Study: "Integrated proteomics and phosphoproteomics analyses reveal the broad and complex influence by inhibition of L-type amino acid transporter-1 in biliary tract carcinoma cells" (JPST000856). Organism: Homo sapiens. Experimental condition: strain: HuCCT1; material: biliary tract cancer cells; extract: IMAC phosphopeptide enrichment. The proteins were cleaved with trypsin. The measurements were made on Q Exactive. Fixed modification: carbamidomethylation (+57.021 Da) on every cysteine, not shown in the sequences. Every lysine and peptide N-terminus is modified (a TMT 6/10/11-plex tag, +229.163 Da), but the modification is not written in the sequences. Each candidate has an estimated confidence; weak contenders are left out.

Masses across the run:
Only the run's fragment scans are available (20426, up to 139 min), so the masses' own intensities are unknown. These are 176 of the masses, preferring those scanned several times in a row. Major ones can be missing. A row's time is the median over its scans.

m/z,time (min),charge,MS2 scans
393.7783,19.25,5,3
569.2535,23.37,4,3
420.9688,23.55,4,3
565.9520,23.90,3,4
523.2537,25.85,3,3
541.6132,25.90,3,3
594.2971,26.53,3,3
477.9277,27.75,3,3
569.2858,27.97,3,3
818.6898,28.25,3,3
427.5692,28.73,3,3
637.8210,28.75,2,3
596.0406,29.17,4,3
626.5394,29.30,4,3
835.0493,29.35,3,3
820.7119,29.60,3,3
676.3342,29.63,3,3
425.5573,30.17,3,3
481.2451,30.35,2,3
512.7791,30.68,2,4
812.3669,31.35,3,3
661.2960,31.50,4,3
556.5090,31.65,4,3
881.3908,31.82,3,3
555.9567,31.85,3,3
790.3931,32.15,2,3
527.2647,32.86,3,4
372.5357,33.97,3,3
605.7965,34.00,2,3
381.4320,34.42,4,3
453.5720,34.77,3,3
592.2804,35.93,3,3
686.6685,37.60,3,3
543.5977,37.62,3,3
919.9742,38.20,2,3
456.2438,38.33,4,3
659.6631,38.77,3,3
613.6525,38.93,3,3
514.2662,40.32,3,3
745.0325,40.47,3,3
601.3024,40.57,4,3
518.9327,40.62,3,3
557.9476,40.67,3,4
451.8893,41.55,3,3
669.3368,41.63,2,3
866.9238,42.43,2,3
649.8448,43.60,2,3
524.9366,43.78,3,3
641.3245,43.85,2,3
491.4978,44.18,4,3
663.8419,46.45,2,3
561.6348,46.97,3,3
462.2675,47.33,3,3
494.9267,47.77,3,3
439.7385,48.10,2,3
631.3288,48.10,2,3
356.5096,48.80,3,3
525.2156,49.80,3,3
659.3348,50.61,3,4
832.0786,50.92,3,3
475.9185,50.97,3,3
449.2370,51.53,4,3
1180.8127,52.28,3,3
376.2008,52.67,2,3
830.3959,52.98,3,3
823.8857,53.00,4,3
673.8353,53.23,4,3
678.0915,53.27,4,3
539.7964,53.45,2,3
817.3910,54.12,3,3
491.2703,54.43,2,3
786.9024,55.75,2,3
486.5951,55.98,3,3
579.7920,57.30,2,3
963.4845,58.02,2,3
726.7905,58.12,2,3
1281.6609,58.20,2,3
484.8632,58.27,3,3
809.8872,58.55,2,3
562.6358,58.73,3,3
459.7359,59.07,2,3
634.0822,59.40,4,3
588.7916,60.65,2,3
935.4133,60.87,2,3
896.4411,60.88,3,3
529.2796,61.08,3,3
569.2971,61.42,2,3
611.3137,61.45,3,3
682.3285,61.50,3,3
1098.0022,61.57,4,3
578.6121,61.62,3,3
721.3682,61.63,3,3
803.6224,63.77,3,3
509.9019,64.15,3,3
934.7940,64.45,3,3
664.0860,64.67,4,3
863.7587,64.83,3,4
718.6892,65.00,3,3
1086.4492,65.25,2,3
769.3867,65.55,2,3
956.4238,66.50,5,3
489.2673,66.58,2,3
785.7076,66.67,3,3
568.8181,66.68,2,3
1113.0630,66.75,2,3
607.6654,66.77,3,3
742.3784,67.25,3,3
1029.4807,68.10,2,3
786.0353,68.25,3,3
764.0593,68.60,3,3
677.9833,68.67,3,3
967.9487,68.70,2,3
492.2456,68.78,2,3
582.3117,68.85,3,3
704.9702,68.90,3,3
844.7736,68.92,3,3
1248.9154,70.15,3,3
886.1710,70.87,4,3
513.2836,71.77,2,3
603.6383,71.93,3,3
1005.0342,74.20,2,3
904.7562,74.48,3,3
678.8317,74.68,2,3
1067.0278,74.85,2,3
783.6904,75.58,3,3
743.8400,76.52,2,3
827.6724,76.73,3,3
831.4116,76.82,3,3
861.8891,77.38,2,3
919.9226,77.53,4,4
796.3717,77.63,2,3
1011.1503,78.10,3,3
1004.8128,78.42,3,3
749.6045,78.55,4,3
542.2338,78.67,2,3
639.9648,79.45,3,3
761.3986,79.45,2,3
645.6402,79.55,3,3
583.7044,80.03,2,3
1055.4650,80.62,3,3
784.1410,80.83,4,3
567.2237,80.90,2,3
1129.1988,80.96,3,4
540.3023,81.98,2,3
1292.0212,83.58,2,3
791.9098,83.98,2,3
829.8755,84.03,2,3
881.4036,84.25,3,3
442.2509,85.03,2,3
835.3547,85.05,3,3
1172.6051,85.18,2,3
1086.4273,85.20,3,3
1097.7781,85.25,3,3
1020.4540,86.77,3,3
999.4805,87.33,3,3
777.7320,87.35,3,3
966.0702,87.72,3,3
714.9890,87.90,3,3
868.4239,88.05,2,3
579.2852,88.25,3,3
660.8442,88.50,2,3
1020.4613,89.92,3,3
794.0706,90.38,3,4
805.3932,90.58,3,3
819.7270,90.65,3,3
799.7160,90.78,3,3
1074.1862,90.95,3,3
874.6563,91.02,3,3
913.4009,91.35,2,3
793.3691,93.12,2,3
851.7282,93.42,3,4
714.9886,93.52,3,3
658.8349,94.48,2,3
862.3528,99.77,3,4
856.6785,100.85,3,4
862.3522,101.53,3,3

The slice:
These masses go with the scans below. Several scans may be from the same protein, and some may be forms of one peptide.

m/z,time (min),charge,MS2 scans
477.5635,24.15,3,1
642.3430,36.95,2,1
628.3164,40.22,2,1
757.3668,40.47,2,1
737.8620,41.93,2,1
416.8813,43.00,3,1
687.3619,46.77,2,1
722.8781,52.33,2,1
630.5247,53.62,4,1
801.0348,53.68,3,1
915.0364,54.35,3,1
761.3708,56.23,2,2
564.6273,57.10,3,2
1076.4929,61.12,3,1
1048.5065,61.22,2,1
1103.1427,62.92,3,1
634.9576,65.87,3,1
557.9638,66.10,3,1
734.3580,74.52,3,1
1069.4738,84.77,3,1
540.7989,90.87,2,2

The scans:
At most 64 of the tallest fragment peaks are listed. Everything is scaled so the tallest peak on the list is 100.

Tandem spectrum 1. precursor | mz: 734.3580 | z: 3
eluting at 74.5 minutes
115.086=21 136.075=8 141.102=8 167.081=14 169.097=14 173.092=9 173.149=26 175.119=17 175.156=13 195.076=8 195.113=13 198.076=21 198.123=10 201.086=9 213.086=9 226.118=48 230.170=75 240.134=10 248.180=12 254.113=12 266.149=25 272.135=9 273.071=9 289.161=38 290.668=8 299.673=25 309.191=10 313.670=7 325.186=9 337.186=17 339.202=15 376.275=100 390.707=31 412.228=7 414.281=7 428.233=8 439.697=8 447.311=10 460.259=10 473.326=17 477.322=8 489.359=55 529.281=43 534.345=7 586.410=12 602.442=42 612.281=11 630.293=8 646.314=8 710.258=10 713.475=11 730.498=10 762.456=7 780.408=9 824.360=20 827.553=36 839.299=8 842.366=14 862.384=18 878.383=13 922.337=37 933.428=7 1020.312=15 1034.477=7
Top hit: unassigned

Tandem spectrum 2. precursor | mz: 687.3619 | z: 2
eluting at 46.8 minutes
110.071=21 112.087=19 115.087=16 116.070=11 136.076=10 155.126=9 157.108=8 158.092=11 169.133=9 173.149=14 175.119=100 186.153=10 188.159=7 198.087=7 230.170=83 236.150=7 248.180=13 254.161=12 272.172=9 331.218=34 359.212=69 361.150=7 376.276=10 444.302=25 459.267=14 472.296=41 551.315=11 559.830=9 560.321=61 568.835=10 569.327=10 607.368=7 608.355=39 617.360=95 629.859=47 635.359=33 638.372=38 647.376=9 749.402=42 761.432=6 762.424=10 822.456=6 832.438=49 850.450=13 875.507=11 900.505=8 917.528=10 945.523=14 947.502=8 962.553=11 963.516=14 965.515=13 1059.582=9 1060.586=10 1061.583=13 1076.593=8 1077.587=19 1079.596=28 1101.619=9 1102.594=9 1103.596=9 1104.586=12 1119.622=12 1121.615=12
Top hit: EIYNT(ph)IRR [99%]
Protein: Ras GTPase-activating protein 1 (RASA1, P20936)
Interpreted peaks: {"175.119": "y1+", "331.218": "y2+", "444.302": "y3+", "359.212": "b1+", "472.296": "b2+", "635.359": "b3+", "749.402": "b4+", "157.108": "y1-H2O+", "158.092": "y1-NH3+", "917.528": "y7-H3PO4+", "459.267": "y7-H3PO4++", "832.438": "b5-H3PO4+", "945.523": "b6-H3PO4+", "1101.619": "b7-H3PO4+", "551.315": "b7-H3PO4++", "607.368": "a3+", "638.372": "precursor-H3PO4++", "112.087": "immonium R-NH3", "136.076": "immonium Y", "230.170": "intact tag"}

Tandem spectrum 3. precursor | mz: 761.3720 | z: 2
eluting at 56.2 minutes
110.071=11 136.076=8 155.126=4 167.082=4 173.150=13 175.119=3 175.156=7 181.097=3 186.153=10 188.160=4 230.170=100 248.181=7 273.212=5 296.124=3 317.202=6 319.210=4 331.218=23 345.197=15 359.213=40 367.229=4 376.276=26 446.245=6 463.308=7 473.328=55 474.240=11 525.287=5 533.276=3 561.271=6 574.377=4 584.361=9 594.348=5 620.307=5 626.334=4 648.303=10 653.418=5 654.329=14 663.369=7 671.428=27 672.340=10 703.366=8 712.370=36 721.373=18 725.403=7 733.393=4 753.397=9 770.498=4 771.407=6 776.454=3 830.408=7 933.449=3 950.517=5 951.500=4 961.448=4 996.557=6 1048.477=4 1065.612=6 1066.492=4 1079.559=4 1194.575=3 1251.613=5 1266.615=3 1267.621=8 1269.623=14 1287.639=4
Top hit: DESSLS(ph)MSK [90%]
Protein: Oxysterol-binding protein-related protein 8 (OSBPL8, Q9BZF1)
Interpreted peaks: {"376.276": "y1+", "463.308": "y2+", "594.348": "y3+", "345.197": "b1+", "474.240": "b2+", "561.271": "b3+", "648.303": "b4+", "663.369": "y4-H3PO4+", "776.454": "y5-H3PO4+", "950.517": "y7-H3PO4+", "1079.559": "y8-H3PO4+", "830.408": "b6-H3PO4+", "317.202": "a1+", "446.245": "a2+", "533.276": "a3+", "620.307": "a4+", "230.170": "intact tag"}

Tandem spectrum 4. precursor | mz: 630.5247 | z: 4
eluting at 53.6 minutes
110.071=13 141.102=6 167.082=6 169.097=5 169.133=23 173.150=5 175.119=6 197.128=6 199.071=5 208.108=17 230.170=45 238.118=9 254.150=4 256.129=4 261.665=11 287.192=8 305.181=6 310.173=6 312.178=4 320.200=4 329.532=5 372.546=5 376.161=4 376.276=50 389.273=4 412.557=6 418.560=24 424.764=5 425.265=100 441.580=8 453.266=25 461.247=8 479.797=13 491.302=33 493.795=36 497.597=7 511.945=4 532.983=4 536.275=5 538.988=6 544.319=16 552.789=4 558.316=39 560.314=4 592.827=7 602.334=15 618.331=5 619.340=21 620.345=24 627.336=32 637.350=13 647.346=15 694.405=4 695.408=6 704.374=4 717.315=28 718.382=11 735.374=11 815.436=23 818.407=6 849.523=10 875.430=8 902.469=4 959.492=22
Top hit: KFDHES(ph)S(ph)PGT(ph)DEDK [98%]
Protein: Peptidyl-prolyl cis-trans isomerase G (PPIG, Q13427)
Interpreted peaks: {"376.276": "y1+", "491.302": "y2+", "620.345": "y3+", "735.374": "y4+", "849.523": "b3+", "425.265": "b3++", "493.795": "b4++", "329.532": "b4+++", "558.316": "b5++", "372.546": "b5+++", "602.334": "y3-H2O+", "818.407": "y5-H3PO4+", "875.430": "y6-H3PO4+", "592.827": "b6-H3PO4++", "110.071": "immonium H", "230.170": "intact tag"}

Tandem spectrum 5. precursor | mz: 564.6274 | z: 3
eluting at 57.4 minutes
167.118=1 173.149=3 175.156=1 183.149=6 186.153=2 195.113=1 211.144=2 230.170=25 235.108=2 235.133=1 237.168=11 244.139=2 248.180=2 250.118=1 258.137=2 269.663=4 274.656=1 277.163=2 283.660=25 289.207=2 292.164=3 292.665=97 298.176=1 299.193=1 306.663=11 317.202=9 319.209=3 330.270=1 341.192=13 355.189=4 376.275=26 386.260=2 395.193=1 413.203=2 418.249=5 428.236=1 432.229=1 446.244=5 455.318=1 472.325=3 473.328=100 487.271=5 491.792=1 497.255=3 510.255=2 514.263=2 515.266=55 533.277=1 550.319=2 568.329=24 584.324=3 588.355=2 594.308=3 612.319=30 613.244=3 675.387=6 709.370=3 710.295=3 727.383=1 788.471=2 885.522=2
Top hit: SES(ph)PPPLSDPK [99%]
Protein: Bromodomain-containing protein 3 (BRD3, Q15059)
Interpreted peaks: {"376.275": "y1+", "473.328": "y2+", "237.168": "y2++", "588.355": "y3+", "675.387": "y4+", "788.471": "y5+", "885.522": "y6+", "491.792": "y7++", "317.202": "b1+", "446.244": "b2+", "613.244": "b3+", "710.295": "b4+", "455.318": "y2-H2O+", "428.236": "b2-H2O+", "515.266": "b3-H3PO4+", "612.319": "b4-H3PO4+", "709.370": "b5-H3PO4+", "289.207": "a1+", "418.249": "a2+", "167.118": "internal-PP-CO", "183.149": "internal-PL-CO", "195.113": "internal-PP", "211.144": "internal-PL", "292.164": "internal-PPP", "298.176": "internal-PLS", "413.203": "internal-PLSD", "510.255": "internal-PPLSD", "230.170": "intact tag"}

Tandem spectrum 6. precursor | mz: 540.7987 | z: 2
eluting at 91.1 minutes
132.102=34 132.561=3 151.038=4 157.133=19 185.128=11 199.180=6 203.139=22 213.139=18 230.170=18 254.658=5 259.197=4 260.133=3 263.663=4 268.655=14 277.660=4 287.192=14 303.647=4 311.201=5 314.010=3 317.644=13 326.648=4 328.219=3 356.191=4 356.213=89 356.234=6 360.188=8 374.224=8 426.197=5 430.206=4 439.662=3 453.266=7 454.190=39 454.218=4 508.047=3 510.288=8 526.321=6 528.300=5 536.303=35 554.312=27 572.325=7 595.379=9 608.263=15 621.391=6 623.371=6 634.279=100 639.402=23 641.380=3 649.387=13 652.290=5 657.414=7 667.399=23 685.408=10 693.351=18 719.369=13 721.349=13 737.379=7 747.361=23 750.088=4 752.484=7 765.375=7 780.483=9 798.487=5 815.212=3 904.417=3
Top hit: GS(ph)PTLLAL [99%]
Protein: Fos-related antigen 1 (FOSL1, P15407)
Interpreted peaks: {"132.102": "y1+", "203.139": "y2+", "287.192": "b1+", "454.190": "b2+", "652.290": "b4+", "765.375": "b5+", "185.128": "y2-H2O+", "356.213": "b2-H3PO4+", "453.266": "b3-H3PO4+", "554.312": "b4-H3PO4+", "634.279": "b4-H2O+", "667.399": "b5-H3PO4+", "747.361": "b5-H2O+", "780.483": "b6-H3PO4+", "259.197": "a1+", "426.197": "a2+", "737.379": "a5+", "230.170": "intact tag"}

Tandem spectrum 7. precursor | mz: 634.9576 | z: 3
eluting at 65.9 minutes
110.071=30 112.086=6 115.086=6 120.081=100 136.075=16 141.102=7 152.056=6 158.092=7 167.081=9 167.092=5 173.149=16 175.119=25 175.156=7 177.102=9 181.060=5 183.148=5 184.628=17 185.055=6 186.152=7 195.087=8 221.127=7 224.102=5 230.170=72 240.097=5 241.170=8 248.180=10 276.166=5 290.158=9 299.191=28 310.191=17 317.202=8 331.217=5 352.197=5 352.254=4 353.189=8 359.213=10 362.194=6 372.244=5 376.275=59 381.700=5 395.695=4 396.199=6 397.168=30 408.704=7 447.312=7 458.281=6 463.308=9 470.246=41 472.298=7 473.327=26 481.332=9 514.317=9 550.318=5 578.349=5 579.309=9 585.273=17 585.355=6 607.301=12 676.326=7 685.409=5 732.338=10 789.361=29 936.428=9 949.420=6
Top hit: S(ph)PISN(deam)GTFGFDGHTR [80%] / S(ph)PISNGTFGFDGHTR selected as M+1 [10%]
The extra dalton could be deamidation or an isotope peak.
Protein: Sodium-dependent phosphate transporter 2 (SLC20A2, Q08357)
Interpreted peaks, assuming the first: {"175.119": "y1+", "276.166": "y2+", "470.246": "y4+", "585.273": "y5+", "732.338": "y6+", "789.361": "y7+", "936.428": "y8+", "397.168": "b1+", "607.301": "b3+", "158.092": "y1-NH3+", "396.199": "y3-NH3+", "676.326": "b4-H2O+", "949.420": "b7-H2O+", "579.309": "a3+", "110.071": "immonium H", "112.086": "immonium R-NH3", "120.081": "immonium F", "230.170": "intact tag"}

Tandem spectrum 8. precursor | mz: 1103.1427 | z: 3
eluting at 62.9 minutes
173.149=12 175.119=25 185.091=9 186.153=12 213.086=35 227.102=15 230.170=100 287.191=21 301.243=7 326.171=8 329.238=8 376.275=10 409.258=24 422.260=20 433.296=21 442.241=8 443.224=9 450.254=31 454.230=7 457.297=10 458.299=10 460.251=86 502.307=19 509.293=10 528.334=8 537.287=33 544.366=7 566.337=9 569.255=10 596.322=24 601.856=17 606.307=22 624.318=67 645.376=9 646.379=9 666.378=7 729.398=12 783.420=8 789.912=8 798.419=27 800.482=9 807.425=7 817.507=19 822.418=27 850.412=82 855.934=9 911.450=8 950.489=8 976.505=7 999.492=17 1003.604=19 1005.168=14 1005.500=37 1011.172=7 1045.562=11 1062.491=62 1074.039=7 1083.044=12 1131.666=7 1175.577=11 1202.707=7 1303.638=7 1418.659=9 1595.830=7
Top hit: GYSSPEPDIQDS(ph)S(ph)GS(ph)EAQSVKPSTR [98%]
Protein: Oxysterol-binding protein-related protein 8 (OSBPL8, Q9BZF1)
Interpreted peaks: {"175.119": "y1+", "460.251": "y4+", "817.507": "y5+", "409.258": "y5++", "1003.604": "y7+", "502.307": "y7++", "1131.666": "y8+", "566.337": "y8++", "1202.707": "y9+", "601.856": "y9++", "666.378": "y10++", "287.191": "b1+", "450.254": "b2+", "537.287": "b3+", "624.318": "b4+", "850.412": "b6+", "1062.491": "b8+", "1175.577": "b9+", "1303.638": "b10+", "1418.659": "b11+", "442.241": "y4-H2O+", "443.224": "y4-NH3+", "800.482": "y5-NH3+", "729.398": "y12-H3PO4++", "606.307": "b4-H2O+", "422.260": "a2+", "509.293": "a3+", "596.322": "a4+", "822.418": "a6+", "185.091": "internal-SP", "213.086": "internal-PD", "227.102": "internal-PE", "326.171": "internal-PDI", "454.230": "internal-PDIQ", "544.366": "internal-SVK", "569.255": "internal-PDIQD", "230.170": "intact tag"}

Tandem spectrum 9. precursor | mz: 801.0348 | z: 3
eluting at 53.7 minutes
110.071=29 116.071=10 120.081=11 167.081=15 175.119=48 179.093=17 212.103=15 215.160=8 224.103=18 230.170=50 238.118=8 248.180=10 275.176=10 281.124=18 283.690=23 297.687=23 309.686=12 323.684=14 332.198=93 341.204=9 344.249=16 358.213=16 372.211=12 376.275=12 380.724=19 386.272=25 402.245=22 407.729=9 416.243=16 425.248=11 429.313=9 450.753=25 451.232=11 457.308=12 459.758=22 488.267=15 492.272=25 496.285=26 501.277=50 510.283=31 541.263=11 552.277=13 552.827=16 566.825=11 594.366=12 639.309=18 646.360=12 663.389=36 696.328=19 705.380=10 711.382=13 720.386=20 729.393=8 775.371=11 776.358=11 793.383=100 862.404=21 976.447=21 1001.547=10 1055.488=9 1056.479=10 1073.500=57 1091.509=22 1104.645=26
Top hit: RAHS(ph)PASTLPNS(ph)PGSTFER [98%]
Protein: Collagen alpha-1(XVII) chain (COL17A1, Q9UMD9)
Interpreted peaks: {"175.119": "y1+", "451.232": "y3+", "552.277": "y4+", "639.309": "y5+", "696.328": "y6+", "793.383": "y7+", "386.272": "b1+", "457.308": "b2+", "594.366": "b3+", "297.687": "b3++", "775.371": "y7-H2O+", "776.358": "y7-NH3+", "862.404": "y8-H3PO4+", "976.447": "y9-H3PO4+", "1073.500": "y10-H3PO4+", "663.389": "b4-H3PO4+", "332.198": "b4-H3PO4++", "380.724": "b5-H3PO4++", "416.243": "b6-H3PO4++", "459.758": "b7-H3PO4++", "510.283": "b8-H3PO4++", "566.825": "b9-H3PO4++", "429.313": "a2+", "212.103": "internal-PN", "110.071": "immonium H", "120.081": "immonium F", "230.170": "intact tag"}

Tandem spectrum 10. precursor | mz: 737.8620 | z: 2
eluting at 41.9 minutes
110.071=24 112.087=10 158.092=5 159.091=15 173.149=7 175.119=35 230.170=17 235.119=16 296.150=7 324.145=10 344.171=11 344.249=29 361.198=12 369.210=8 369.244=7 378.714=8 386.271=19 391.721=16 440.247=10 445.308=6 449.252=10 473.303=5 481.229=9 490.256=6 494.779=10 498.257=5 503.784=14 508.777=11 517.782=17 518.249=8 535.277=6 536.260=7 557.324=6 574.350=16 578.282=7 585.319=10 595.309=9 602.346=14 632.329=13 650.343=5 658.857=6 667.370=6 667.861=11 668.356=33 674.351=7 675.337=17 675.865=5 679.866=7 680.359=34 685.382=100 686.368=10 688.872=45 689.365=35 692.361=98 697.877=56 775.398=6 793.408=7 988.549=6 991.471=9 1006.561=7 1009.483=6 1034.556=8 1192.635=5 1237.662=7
Top hit: RSET(ph)PPHWR [99%]
Protein: Peptidyl-prolyl cis-trans isomerase G (PPIG, Q13427)
Interpreted peaks: {"175.119": "y1+", "361.198": "y2+", "498.257": "y3+", "595.309": "y4+", "692.361": "y5+", "386.271": "b1+", "473.303": "b2+", "602.346": "b3+", "158.092": "y1-NH3+", "344.171": "y2-NH3+", "481.229": "y3-NH3+", "578.282": "y4-NH3+", "675.337": "y5-NH3+", "775.398": "y6-H3PO4+", "991.471": "y8-H3PO4+", "585.319": "b3-NH3+", "685.382": "b4-H3PO4+", "391.721": "b5-H3PO4++", "440.247": "b6-H3PO4++", "508.777": "b7-H3PO4++", "445.308": "a2+", "574.350": "a3+", "688.872": "precursor-H3PO4++", "235.119": "internal-PH", "296.150": "internal-HW-CO", "324.145": "internal-HW", "518.249": "internal-PPHW", "110.071": "immonium H", "112.087": "immonium R-NH3", "159.091": "immonium W", "230.170": "intact tag"}

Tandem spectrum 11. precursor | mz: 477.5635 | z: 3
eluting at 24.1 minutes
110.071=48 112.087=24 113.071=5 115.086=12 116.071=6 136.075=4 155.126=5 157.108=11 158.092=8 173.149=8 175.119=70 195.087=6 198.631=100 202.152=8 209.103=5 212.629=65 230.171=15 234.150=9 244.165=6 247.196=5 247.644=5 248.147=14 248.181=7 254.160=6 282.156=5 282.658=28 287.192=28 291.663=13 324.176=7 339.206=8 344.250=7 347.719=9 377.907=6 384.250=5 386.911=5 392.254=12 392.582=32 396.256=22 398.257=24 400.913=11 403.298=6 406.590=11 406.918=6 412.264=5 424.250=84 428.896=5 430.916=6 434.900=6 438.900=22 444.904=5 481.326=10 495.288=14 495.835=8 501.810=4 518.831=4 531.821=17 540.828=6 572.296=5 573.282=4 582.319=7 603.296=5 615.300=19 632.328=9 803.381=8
Top hit: GHASTSS(ph)YRR [70%] / GHASTS(ph)SYRR [15%] / GHAST(ph)SSYRR [10%]
The doubt is over which residue is modified.
Protein: Collagen alpha-1(XVII) chain (COL17A1, Q9UMD9)
Interpreted peaks, assuming the first: {"175.119": "y1+", "247.644": "y3++", "287.192": "b1+", "424.250": "b2+", "212.629": "b2++", "495.288": "b3+", "248.147": "b3++", "582.319": "b4+", "291.663": "b4++", "157.108": "y1-H2O+", "158.092": "y1-NH3+", "282.156": "y4-H3PO4++", "282.658": "b4-H2O++", "396.256": "a2+", "444.904": "precursor-H3PO4+++", "209.103": "internal-HA", "110.071": "immonium H", "112.087": "immonium R-NH3", "136.075": "immonium Y", "230.171": "intact tag"}

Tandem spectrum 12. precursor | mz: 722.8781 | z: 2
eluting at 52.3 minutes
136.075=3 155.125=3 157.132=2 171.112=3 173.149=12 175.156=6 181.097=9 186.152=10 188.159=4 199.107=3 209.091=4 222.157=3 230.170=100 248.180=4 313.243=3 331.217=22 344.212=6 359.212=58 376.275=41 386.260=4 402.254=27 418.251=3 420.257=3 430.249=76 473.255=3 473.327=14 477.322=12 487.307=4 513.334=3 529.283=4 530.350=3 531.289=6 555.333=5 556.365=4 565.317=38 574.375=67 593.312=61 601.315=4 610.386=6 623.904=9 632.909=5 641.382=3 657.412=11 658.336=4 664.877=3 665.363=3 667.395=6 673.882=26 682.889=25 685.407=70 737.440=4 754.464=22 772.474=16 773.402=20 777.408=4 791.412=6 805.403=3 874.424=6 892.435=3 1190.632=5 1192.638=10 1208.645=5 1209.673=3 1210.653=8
Top hit: EAYPT(ph)PTK [99%]
Protein: Oxysterol-binding protein-related protein 8 (OSBPL8, Q9BZF1)
Interpreted peaks: {"376.275": "y1+", "477.322": "y2+", "574.375": "y3+", "359.212": "b1+", "430.249": "b2+", "593.312": "b3+", "556.365": "y3-H2O+", "657.412": "y4-H3PO4+", "754.464": "y5-H3PO4+", "773.402": "b5-H3PO4+", "331.217": "a1+", "402.254": "a2+", "565.317": "a3+", "673.882": "precursor-H3PO4++", "171.112": "internal-PT-CO", "181.097": "internal-PT-H2O", "199.107": "internal-PT", "136.075": "immonium Y", "230.170": "intact tag"}

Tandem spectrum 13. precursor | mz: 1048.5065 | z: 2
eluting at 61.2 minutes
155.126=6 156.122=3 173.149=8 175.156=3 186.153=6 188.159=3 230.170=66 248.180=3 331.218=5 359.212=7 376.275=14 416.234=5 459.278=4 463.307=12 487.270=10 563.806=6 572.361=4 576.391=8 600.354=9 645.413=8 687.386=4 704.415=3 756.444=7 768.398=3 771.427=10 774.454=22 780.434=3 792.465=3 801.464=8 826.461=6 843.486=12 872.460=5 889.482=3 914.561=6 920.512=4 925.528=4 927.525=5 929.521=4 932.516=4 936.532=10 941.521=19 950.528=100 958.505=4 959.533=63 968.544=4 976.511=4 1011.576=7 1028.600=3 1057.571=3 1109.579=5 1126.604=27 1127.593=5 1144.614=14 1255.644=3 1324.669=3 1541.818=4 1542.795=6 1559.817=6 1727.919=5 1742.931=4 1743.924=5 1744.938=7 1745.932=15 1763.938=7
Top hit: EGALSRVS(ph)DES(ph)LSK [99%]
Protein: Sodium-dependent phosphate transporter 2 (SLC20A2, Q08357)
Interpreted peaks: {"376.275": "y1+", "463.307": "y2+", "576.391": "y3+", "359.212": "b1+", "416.234": "b2+", "487.270": "b3+", "600.354": "b4+", "687.386": "b5+", "843.486": "b6+", "645.413": "y4-H3PO4+", "774.454": "y5-H3PO4+", "889.482": "y6-H3PO4+", "826.461": "b6-NH3+", "925.528": "b7-NH3+", "1011.576": "b8-H3PO4+", "1126.604": "b9-H3PO4+", "563.806": "b9-H3PO4++", "1255.644": "b10-H3PO4+", "331.218": "a1+", "459.278": "a3+", "572.361": "a4+", "230.170": "intact tag"}

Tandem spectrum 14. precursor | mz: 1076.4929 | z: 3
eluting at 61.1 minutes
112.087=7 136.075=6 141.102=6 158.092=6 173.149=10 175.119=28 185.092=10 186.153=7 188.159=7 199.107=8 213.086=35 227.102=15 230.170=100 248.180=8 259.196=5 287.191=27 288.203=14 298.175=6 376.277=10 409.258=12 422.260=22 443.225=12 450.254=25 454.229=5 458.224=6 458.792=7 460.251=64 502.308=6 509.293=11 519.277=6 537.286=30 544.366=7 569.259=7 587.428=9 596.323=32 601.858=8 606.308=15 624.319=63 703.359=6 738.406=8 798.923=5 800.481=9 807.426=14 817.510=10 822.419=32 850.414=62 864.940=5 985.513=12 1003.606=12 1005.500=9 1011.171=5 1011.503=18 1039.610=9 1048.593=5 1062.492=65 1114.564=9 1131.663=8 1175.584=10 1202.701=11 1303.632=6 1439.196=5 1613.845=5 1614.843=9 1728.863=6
Relative to scan 8, this peptide measures about 79.95 Da lighter. The peaks in common include scan 8's y4+, y5+, y5++, y7+, y7++, y8+, y9+ and y9++.
Top hit: GYSSPEPDIQDS(ph)S(ph)GSEAQSVKPSTR [70%] / GYSSPEPDIQDS(ph)SGS(ph)EAQSVKPSTR [15%] / GYSSPEPDIQDSS(ph)GS(ph)EAQSVKPSTR [10%]
The doubt is over which residue is modified.
Protein: Oxysterol-binding protein-related protein 8 (OSBPL8, Q9BZF1)
Interpreted peaks, assuming the first: {"175.119": "y1+", "460.251": "y4+", "817.510": "y5+", "409.258": "y5++", "458.792": "y6++", "1003.606": "y7+", "502.308": "y7++", "1131.663": "y8+", "1202.701": "y9+", "601.858": "y9++", "738.406": "y12++", "287.191": "b1+", "450.254": "b2+", "537.286": "b3+", "624.319": "b4+", "850.414": "b6+", "1062.492": "b8+", "1175.584": "b9+", "1303.632": "b10+", "158.092": "y1-NH3+", "443.225": "y4-NH3+", "800.481": "y5-NH3+", "519.277": "b3-H2O+", "606.308": "b4-H2O+", "703.359": "b5-H2O+", "259.196": "a1+", "422.260": "a2+", "509.293": "a3+", "596.323": "a4+", "822.419": "a6+", "185.092": "internal-SP", "199.107": "internal-PE-CO", "213.086": "internal-PD", "227.102": "internal-PE", "454.229": "internal-PDIQ", "544.366": "internal-SVK", "569.259": "internal-PDIQD", "112.087": "immonium R-NH3", "136.075": "immonium Y", "230.170": "intact tag"}

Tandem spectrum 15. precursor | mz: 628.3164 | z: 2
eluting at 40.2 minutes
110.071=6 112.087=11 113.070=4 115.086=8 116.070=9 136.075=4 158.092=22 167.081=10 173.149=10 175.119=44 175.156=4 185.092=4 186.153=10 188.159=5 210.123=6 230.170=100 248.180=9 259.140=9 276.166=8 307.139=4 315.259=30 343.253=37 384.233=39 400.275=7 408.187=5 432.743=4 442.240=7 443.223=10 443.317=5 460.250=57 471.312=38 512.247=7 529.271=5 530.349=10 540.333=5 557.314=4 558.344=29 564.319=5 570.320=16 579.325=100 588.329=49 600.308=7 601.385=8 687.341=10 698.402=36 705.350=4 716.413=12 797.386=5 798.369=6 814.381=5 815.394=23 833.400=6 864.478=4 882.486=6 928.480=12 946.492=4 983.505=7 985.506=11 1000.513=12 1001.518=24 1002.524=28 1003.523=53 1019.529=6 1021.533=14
Top hit: LQSAS(ph)PSTR [99%]
Protein: Collagen alpha-1(XVII) chain (COL17A1, Q9UMD9)
Interpreted peaks: {"175.119": "y1+", "276.166": "y2+", "460.250": "y4+", "343.253": "b1+", "471.312": "b2+", "558.344": "b3+", "158.092": "y1-NH3+", "259.140": "y2-NH3+", "442.240": "y4-H2O+", "443.223": "y4-NH3+", "529.271": "y5-H3PO4+", "600.308": "y6-H3PO4+", "687.341": "y7-H3PO4+", "815.394": "y8-H3PO4+", "540.333": "b3-H2O+", "698.402": "b5-H3PO4+", "882.486": "b7-H3PO4+", "315.259": "a1+", "443.317": "a2+", "530.349": "a3+", "579.325": "precursor-H3PO4++", "167.081": "internal-PS-H2O", "185.092": "internal-PS", "112.087": "immonium R-NH3", "230.170": "intact tag"}

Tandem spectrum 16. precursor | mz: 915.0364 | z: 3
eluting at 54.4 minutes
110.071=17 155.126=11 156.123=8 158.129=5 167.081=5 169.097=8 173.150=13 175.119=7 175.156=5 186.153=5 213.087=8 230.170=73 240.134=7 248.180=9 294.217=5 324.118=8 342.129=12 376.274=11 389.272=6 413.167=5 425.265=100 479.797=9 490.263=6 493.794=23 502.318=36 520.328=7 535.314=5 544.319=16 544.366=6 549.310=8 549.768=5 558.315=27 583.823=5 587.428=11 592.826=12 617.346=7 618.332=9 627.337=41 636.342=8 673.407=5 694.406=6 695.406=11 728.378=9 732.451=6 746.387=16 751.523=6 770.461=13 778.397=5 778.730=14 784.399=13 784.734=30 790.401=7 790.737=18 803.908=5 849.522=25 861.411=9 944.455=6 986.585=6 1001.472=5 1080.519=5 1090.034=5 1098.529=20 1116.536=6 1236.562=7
Against scan 4, this peptide measures about 224.02 Da heavier. Recurring here: scan 4's b3+, b3++, b4++ and b5++.
Top hit: KFDHES(ph)S(ph)PGT(ph)DEDKS(ph)G [95%]
Protein: Peptidyl-prolyl cis-trans isomerase G (PPIG, Q13427)
Interpreted peaks: {"587.428": "b1+", "294.217": "b1++", "849.522": "b3+", "425.265": "b3++", "986.585": "b4+", "493.794": "b4++", "558.315": "b5++", "502.318": "y3-H3PO4+", "617.346": "y4-H3PO4+", "746.387": "y5-H3PO4+", "861.411": "y6-H3PO4+", "549.310": "b5-H2O++", "592.826": "b6-H3PO4++", "110.071": "immonium H", "230.170": "intact tag"}

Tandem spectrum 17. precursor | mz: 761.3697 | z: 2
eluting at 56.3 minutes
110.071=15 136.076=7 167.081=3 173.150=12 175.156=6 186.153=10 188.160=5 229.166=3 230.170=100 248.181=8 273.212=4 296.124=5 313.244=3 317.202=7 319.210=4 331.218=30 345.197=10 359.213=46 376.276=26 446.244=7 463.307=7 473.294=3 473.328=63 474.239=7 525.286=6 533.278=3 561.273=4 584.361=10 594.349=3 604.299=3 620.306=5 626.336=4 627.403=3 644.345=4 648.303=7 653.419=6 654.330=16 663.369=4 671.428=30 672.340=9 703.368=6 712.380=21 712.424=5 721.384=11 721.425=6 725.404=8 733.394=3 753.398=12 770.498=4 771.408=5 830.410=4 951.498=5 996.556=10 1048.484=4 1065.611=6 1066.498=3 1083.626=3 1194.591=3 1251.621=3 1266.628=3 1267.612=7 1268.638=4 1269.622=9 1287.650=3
The same precursor as scan 3 and at about the same time. Shared peaks include scan 3's b1+, b2+, b3+, b4+, y1+, y2+ and y3+.
Top hit: DESSLS(ph)MSK [98%]
Protein: Oxysterol-binding protein-related protein 8 (OSBPL8, Q9BZF1)
Interpreted peaks: {"376.276": "y1+", "463.307": "y2+", "594.349": "y3+", "345.197": "b1+", "474.239": "b2+", "561.273": "b3+", "648.303": "b4+", "663.369": "y4-H3PO4+", "830.410": "b6-H3PO4+", "317.202": "a1+", "446.244": "a2+", "533.278": "a3+", "620.306": "a4+", "712.380": "precursor-H3PO4++", "230.170": "intact tag"}

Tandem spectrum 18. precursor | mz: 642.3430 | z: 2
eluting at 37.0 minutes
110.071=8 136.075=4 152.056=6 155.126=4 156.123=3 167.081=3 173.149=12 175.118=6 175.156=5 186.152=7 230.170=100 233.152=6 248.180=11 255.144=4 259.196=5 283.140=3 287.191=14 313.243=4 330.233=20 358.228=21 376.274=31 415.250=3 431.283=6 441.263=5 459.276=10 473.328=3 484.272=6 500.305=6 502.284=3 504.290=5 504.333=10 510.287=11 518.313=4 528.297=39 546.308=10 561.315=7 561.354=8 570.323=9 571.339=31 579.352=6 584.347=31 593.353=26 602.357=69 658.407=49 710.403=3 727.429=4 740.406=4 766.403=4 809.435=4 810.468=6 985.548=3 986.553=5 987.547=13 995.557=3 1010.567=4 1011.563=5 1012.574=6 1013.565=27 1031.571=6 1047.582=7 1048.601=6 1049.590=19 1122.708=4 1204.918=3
Top hit: GATS(ph)PGQK [98%]
Protein: WD repeat-containing protein 43 (WDR43, Q15061)
Interpreted peaks: {"376.274": "y1+", "504.333": "y2+", "561.354": "y3+", "658.407": "y4+", "287.191": "b1+", "358.228": "b2+", "459.276": "b3+", "727.429": "y5-H3PO4+", "441.263": "b3-H2O+", "528.297": "b4-H3PO4+", "259.196": "a1+", "330.233": "a2+", "431.283": "a3+", "593.353": "precursor-H3PO4++", "283.140": "internal-PGQ", "230.170": "intact tag"}

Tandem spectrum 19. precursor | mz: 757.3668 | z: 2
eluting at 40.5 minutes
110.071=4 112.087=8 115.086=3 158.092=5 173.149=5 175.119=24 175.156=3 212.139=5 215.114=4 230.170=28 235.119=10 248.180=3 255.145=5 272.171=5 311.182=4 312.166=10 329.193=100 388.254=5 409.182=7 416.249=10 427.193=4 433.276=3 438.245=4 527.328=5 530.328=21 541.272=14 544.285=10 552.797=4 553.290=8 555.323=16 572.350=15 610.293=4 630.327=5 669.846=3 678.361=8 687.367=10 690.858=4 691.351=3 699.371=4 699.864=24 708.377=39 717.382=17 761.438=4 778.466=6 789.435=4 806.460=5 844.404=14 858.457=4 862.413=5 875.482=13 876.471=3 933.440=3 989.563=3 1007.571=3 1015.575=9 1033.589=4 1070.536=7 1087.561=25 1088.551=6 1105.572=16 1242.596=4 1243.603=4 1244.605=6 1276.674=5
Top hit: WRPHS(ph)PDGPR [99%]
Protein: GRB10-interacting GYF protein 2 (GIGYF2, Q6Y7W6)
Interpreted peaks: {"175.119": "y1+", "272.171": "y2+", "329.193": "y3+", "541.272": "y5+", "416.249": "b1+", "572.350": "b2+", "806.460": "b4+", "158.092": "y1-NH3+", "255.145": "y2-NH3+", "311.182": "y3-H2O+", "312.166": "y3-NH3+", "427.193": "y4-NH3+", "610.293": "y6-H3PO4+", "844.404": "y8-H3PO4+", "555.323": "b2-NH3+", "789.435": "b4-NH3+", "875.482": "b5-H3PO4+", "438.245": "b5-H3PO4++", "1087.561": "b7-H3PO4+", "544.285": "b7-H3PO4++", "388.254": "a1+", "778.466": "a4+", "708.377": "precursor-H3PO4++", "235.119": "internal-PH", "110.071": "immonium H", "112.087": "immonium R-NH3", "230.170": "intact tag"}

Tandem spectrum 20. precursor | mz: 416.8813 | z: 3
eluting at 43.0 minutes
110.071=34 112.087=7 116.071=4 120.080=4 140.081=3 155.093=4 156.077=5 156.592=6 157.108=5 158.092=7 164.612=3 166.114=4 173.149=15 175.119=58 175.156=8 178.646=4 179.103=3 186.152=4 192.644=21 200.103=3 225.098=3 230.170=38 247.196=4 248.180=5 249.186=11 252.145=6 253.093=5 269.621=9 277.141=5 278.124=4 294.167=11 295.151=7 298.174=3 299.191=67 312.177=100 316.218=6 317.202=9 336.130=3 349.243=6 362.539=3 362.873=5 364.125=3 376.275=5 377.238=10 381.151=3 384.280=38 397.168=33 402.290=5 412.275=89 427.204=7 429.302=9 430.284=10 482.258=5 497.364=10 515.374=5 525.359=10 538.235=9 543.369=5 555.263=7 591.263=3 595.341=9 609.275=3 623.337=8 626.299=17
Top hit: S(ph)LIAQDHR [99%]
Protein: Rho guanine nucleotide exchange factor 10 (ARHGEF10, O15013)
Interpreted peaks: {"175.119": "y1+", "312.177": "y2+", "156.592": "y2++", "427.204": "y3+", "555.263": "y4+", "626.299": "y5+", "397.168": "b1+", "623.337": "b3+", "157.108": "y1-H2O+", "158.092": "y1-NH3+", "294.167": "y2-H2O+", "295.151": "y2-NH3+", "538.235": "y4-NH3+", "269.621": "y4-NH3++", "609.275": "y5-NH3+", "412.275": "b2-H3PO4+", "525.359": "b3-H3PO4+", "482.258": "a2+", "595.341": "a3+", "200.103": "internal-AQ", "225.098": "internal-DH-CO", "253.093": "internal-DH", "381.151": "internal-QDH", "110.071": "immonium H", "112.087": "immonium R-NH3", "230.170": "intact tag"}

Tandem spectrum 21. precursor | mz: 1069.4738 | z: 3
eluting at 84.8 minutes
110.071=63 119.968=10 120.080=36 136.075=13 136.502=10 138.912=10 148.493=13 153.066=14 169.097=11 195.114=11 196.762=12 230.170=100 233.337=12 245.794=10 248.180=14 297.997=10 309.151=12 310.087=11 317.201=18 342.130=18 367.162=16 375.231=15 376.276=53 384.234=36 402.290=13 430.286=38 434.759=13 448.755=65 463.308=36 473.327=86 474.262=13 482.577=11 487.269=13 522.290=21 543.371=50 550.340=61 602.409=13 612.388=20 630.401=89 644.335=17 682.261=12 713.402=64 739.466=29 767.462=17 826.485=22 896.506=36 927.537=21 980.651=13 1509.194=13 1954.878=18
Top hit: SLLSHEFQDET(ph)DT(ph)EEETLYSSK [90%]
Protein: Carboxypeptidase D (CPD, O75976)
Interpreted peaks: {"376.276": "y1+", "463.308": "y2+", "550.340": "y3+", "713.402": "y4+", "826.485": "y5+", "927.537": "y6+", "317.201": "b1+", "430.286": "b2+", "543.371": "b3+", "630.401": "b4+", "767.462": "b5+", "384.234": "b5++", "896.506": "b6+", "448.755": "b6++", "522.290": "b7++", "612.388": "b4-H2O+", "375.231": "b5-H2O++", "402.290": "a2+", "602.409": "a4+", "739.466": "a5+", "110.071": "immonium H", "120.080": "immonium F", "136.075": "immonium Y", "230.170": "intact tag"}

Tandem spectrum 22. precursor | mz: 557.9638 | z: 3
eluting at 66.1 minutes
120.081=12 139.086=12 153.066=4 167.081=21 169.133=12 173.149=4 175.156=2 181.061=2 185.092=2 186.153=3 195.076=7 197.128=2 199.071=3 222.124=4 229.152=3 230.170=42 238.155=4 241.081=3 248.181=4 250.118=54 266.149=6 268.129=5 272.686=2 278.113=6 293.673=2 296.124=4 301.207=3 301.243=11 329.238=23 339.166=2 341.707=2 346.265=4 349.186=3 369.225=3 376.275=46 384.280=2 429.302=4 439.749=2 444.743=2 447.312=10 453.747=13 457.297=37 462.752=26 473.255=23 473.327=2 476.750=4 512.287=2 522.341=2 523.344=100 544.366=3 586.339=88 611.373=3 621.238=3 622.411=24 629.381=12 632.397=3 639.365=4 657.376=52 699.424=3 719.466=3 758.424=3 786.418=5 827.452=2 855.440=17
Top hit: VQEAES(ph)PVFK [99%]
Protein: Sodium-dependent phosphate transporter 2 (SLC20A2, Q08357)
Interpreted peaks: {"376.275": "y1+", "523.344": "y2+", "622.411": "y3+", "719.466": "y4+", "329.238": "b1+", "457.297": "b2+", "586.339": "b3+", "657.376": "b4+", "786.418": "b5+", "639.365": "b4-H2O+", "855.440": "b6-H3PO4+", "301.243": "a1+", "429.302": "a2+", "629.381": "a4+", "758.424": "a5+", "169.133": "internal-PV-CO", "197.128": "internal-PV", "120.081": "immonium F", "230.170": "intact tag"}

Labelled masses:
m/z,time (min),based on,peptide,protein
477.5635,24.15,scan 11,GHASTSS(ph)YRR (site uncertain),COL17A1
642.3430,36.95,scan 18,GATS(ph)PGQK,WDR43
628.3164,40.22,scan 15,LQSAS(ph)PSTR,COL17A1
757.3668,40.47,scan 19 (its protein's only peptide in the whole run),WRPHS(ph)PDGPR,GIGYF2 (rests on one peptide)
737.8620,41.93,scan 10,RSET(ph)PPHWR,PPIG
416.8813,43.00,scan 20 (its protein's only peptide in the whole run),S(ph)LIAQDHR,ARHGEF10 (rests on one peptide)
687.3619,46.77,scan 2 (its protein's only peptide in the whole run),EIYNT(ph)IRR,RASA1 (rests on one peptide)
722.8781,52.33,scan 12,EAYPT(ph)PTK,OSBPL8
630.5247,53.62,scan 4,KFDHES(ph)S(ph)PGT(ph)DEDK,PPIG
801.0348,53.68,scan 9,RAHS(ph)PASTLPNS(ph)PGSTFER,COL17A1
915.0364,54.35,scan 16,KFDHES(ph)S(ph)PGT(ph)DEDKS(ph)G,PPIG
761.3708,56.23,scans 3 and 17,DESSLS(ph)MSK,OSBPL8
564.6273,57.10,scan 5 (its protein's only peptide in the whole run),SES(ph)PPPLSDPK,BRD3 (rests on one peptide)
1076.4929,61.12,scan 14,GYSSPEPDIQDS(ph)S(ph)GSEAQSVKPSTR (site uncertain),OSBPL8
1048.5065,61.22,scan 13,EGALSRVS(ph)DES(ph)LSK,SLC20A2
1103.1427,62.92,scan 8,GYSSPEPDIQDS(ph)S(ph)GS(ph)EAQSVKPSTR,OSBPL8
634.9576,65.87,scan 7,S(ph)PISN(deam)GTFGFDGHTR (uncertain),SLC20A2
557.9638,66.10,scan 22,VQEAES(ph)PVFK,SLC20A2
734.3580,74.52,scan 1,unknown,-
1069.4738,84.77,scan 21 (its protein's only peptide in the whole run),SLLSHEFQDET(ph)DT(ph)EEETLYSSK,CPD (rests on one peptide)
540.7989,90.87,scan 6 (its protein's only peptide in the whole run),GS(ph)PTLLAL,FOSL1 (rests on one peptide)

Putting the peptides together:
- Scans 3, 8, 12, 14 and 17: 3 peptides of Oxysterol-binding protein-related protein 8 (OSBPL8, Q9BZF1). These scans cover residues 50-57, 86-94 and 796-820 of its 889 residues.
- Scans 4, 10 and 16: 3 peptides of Peptidyl-prolyl cis-trans isomerase G (PPIG, Q13427). These scans cover residues 355-363 and 739-754 of its 754 residues.
- Scans 7, 13 and 22: 3 peptides of Sodium-dependent phosphate transporter 2 (SLC20A2, Q08357). These scans cover residues 249-272 and 324-338 of its 652 residues.
- Scans 9, 11 and 15: 3 peptides of Collagen alpha-1(XVII) chain (COL17A1, Q9UMD9). These scans cover residues 73-100 and 146-154 of its 1497 residues.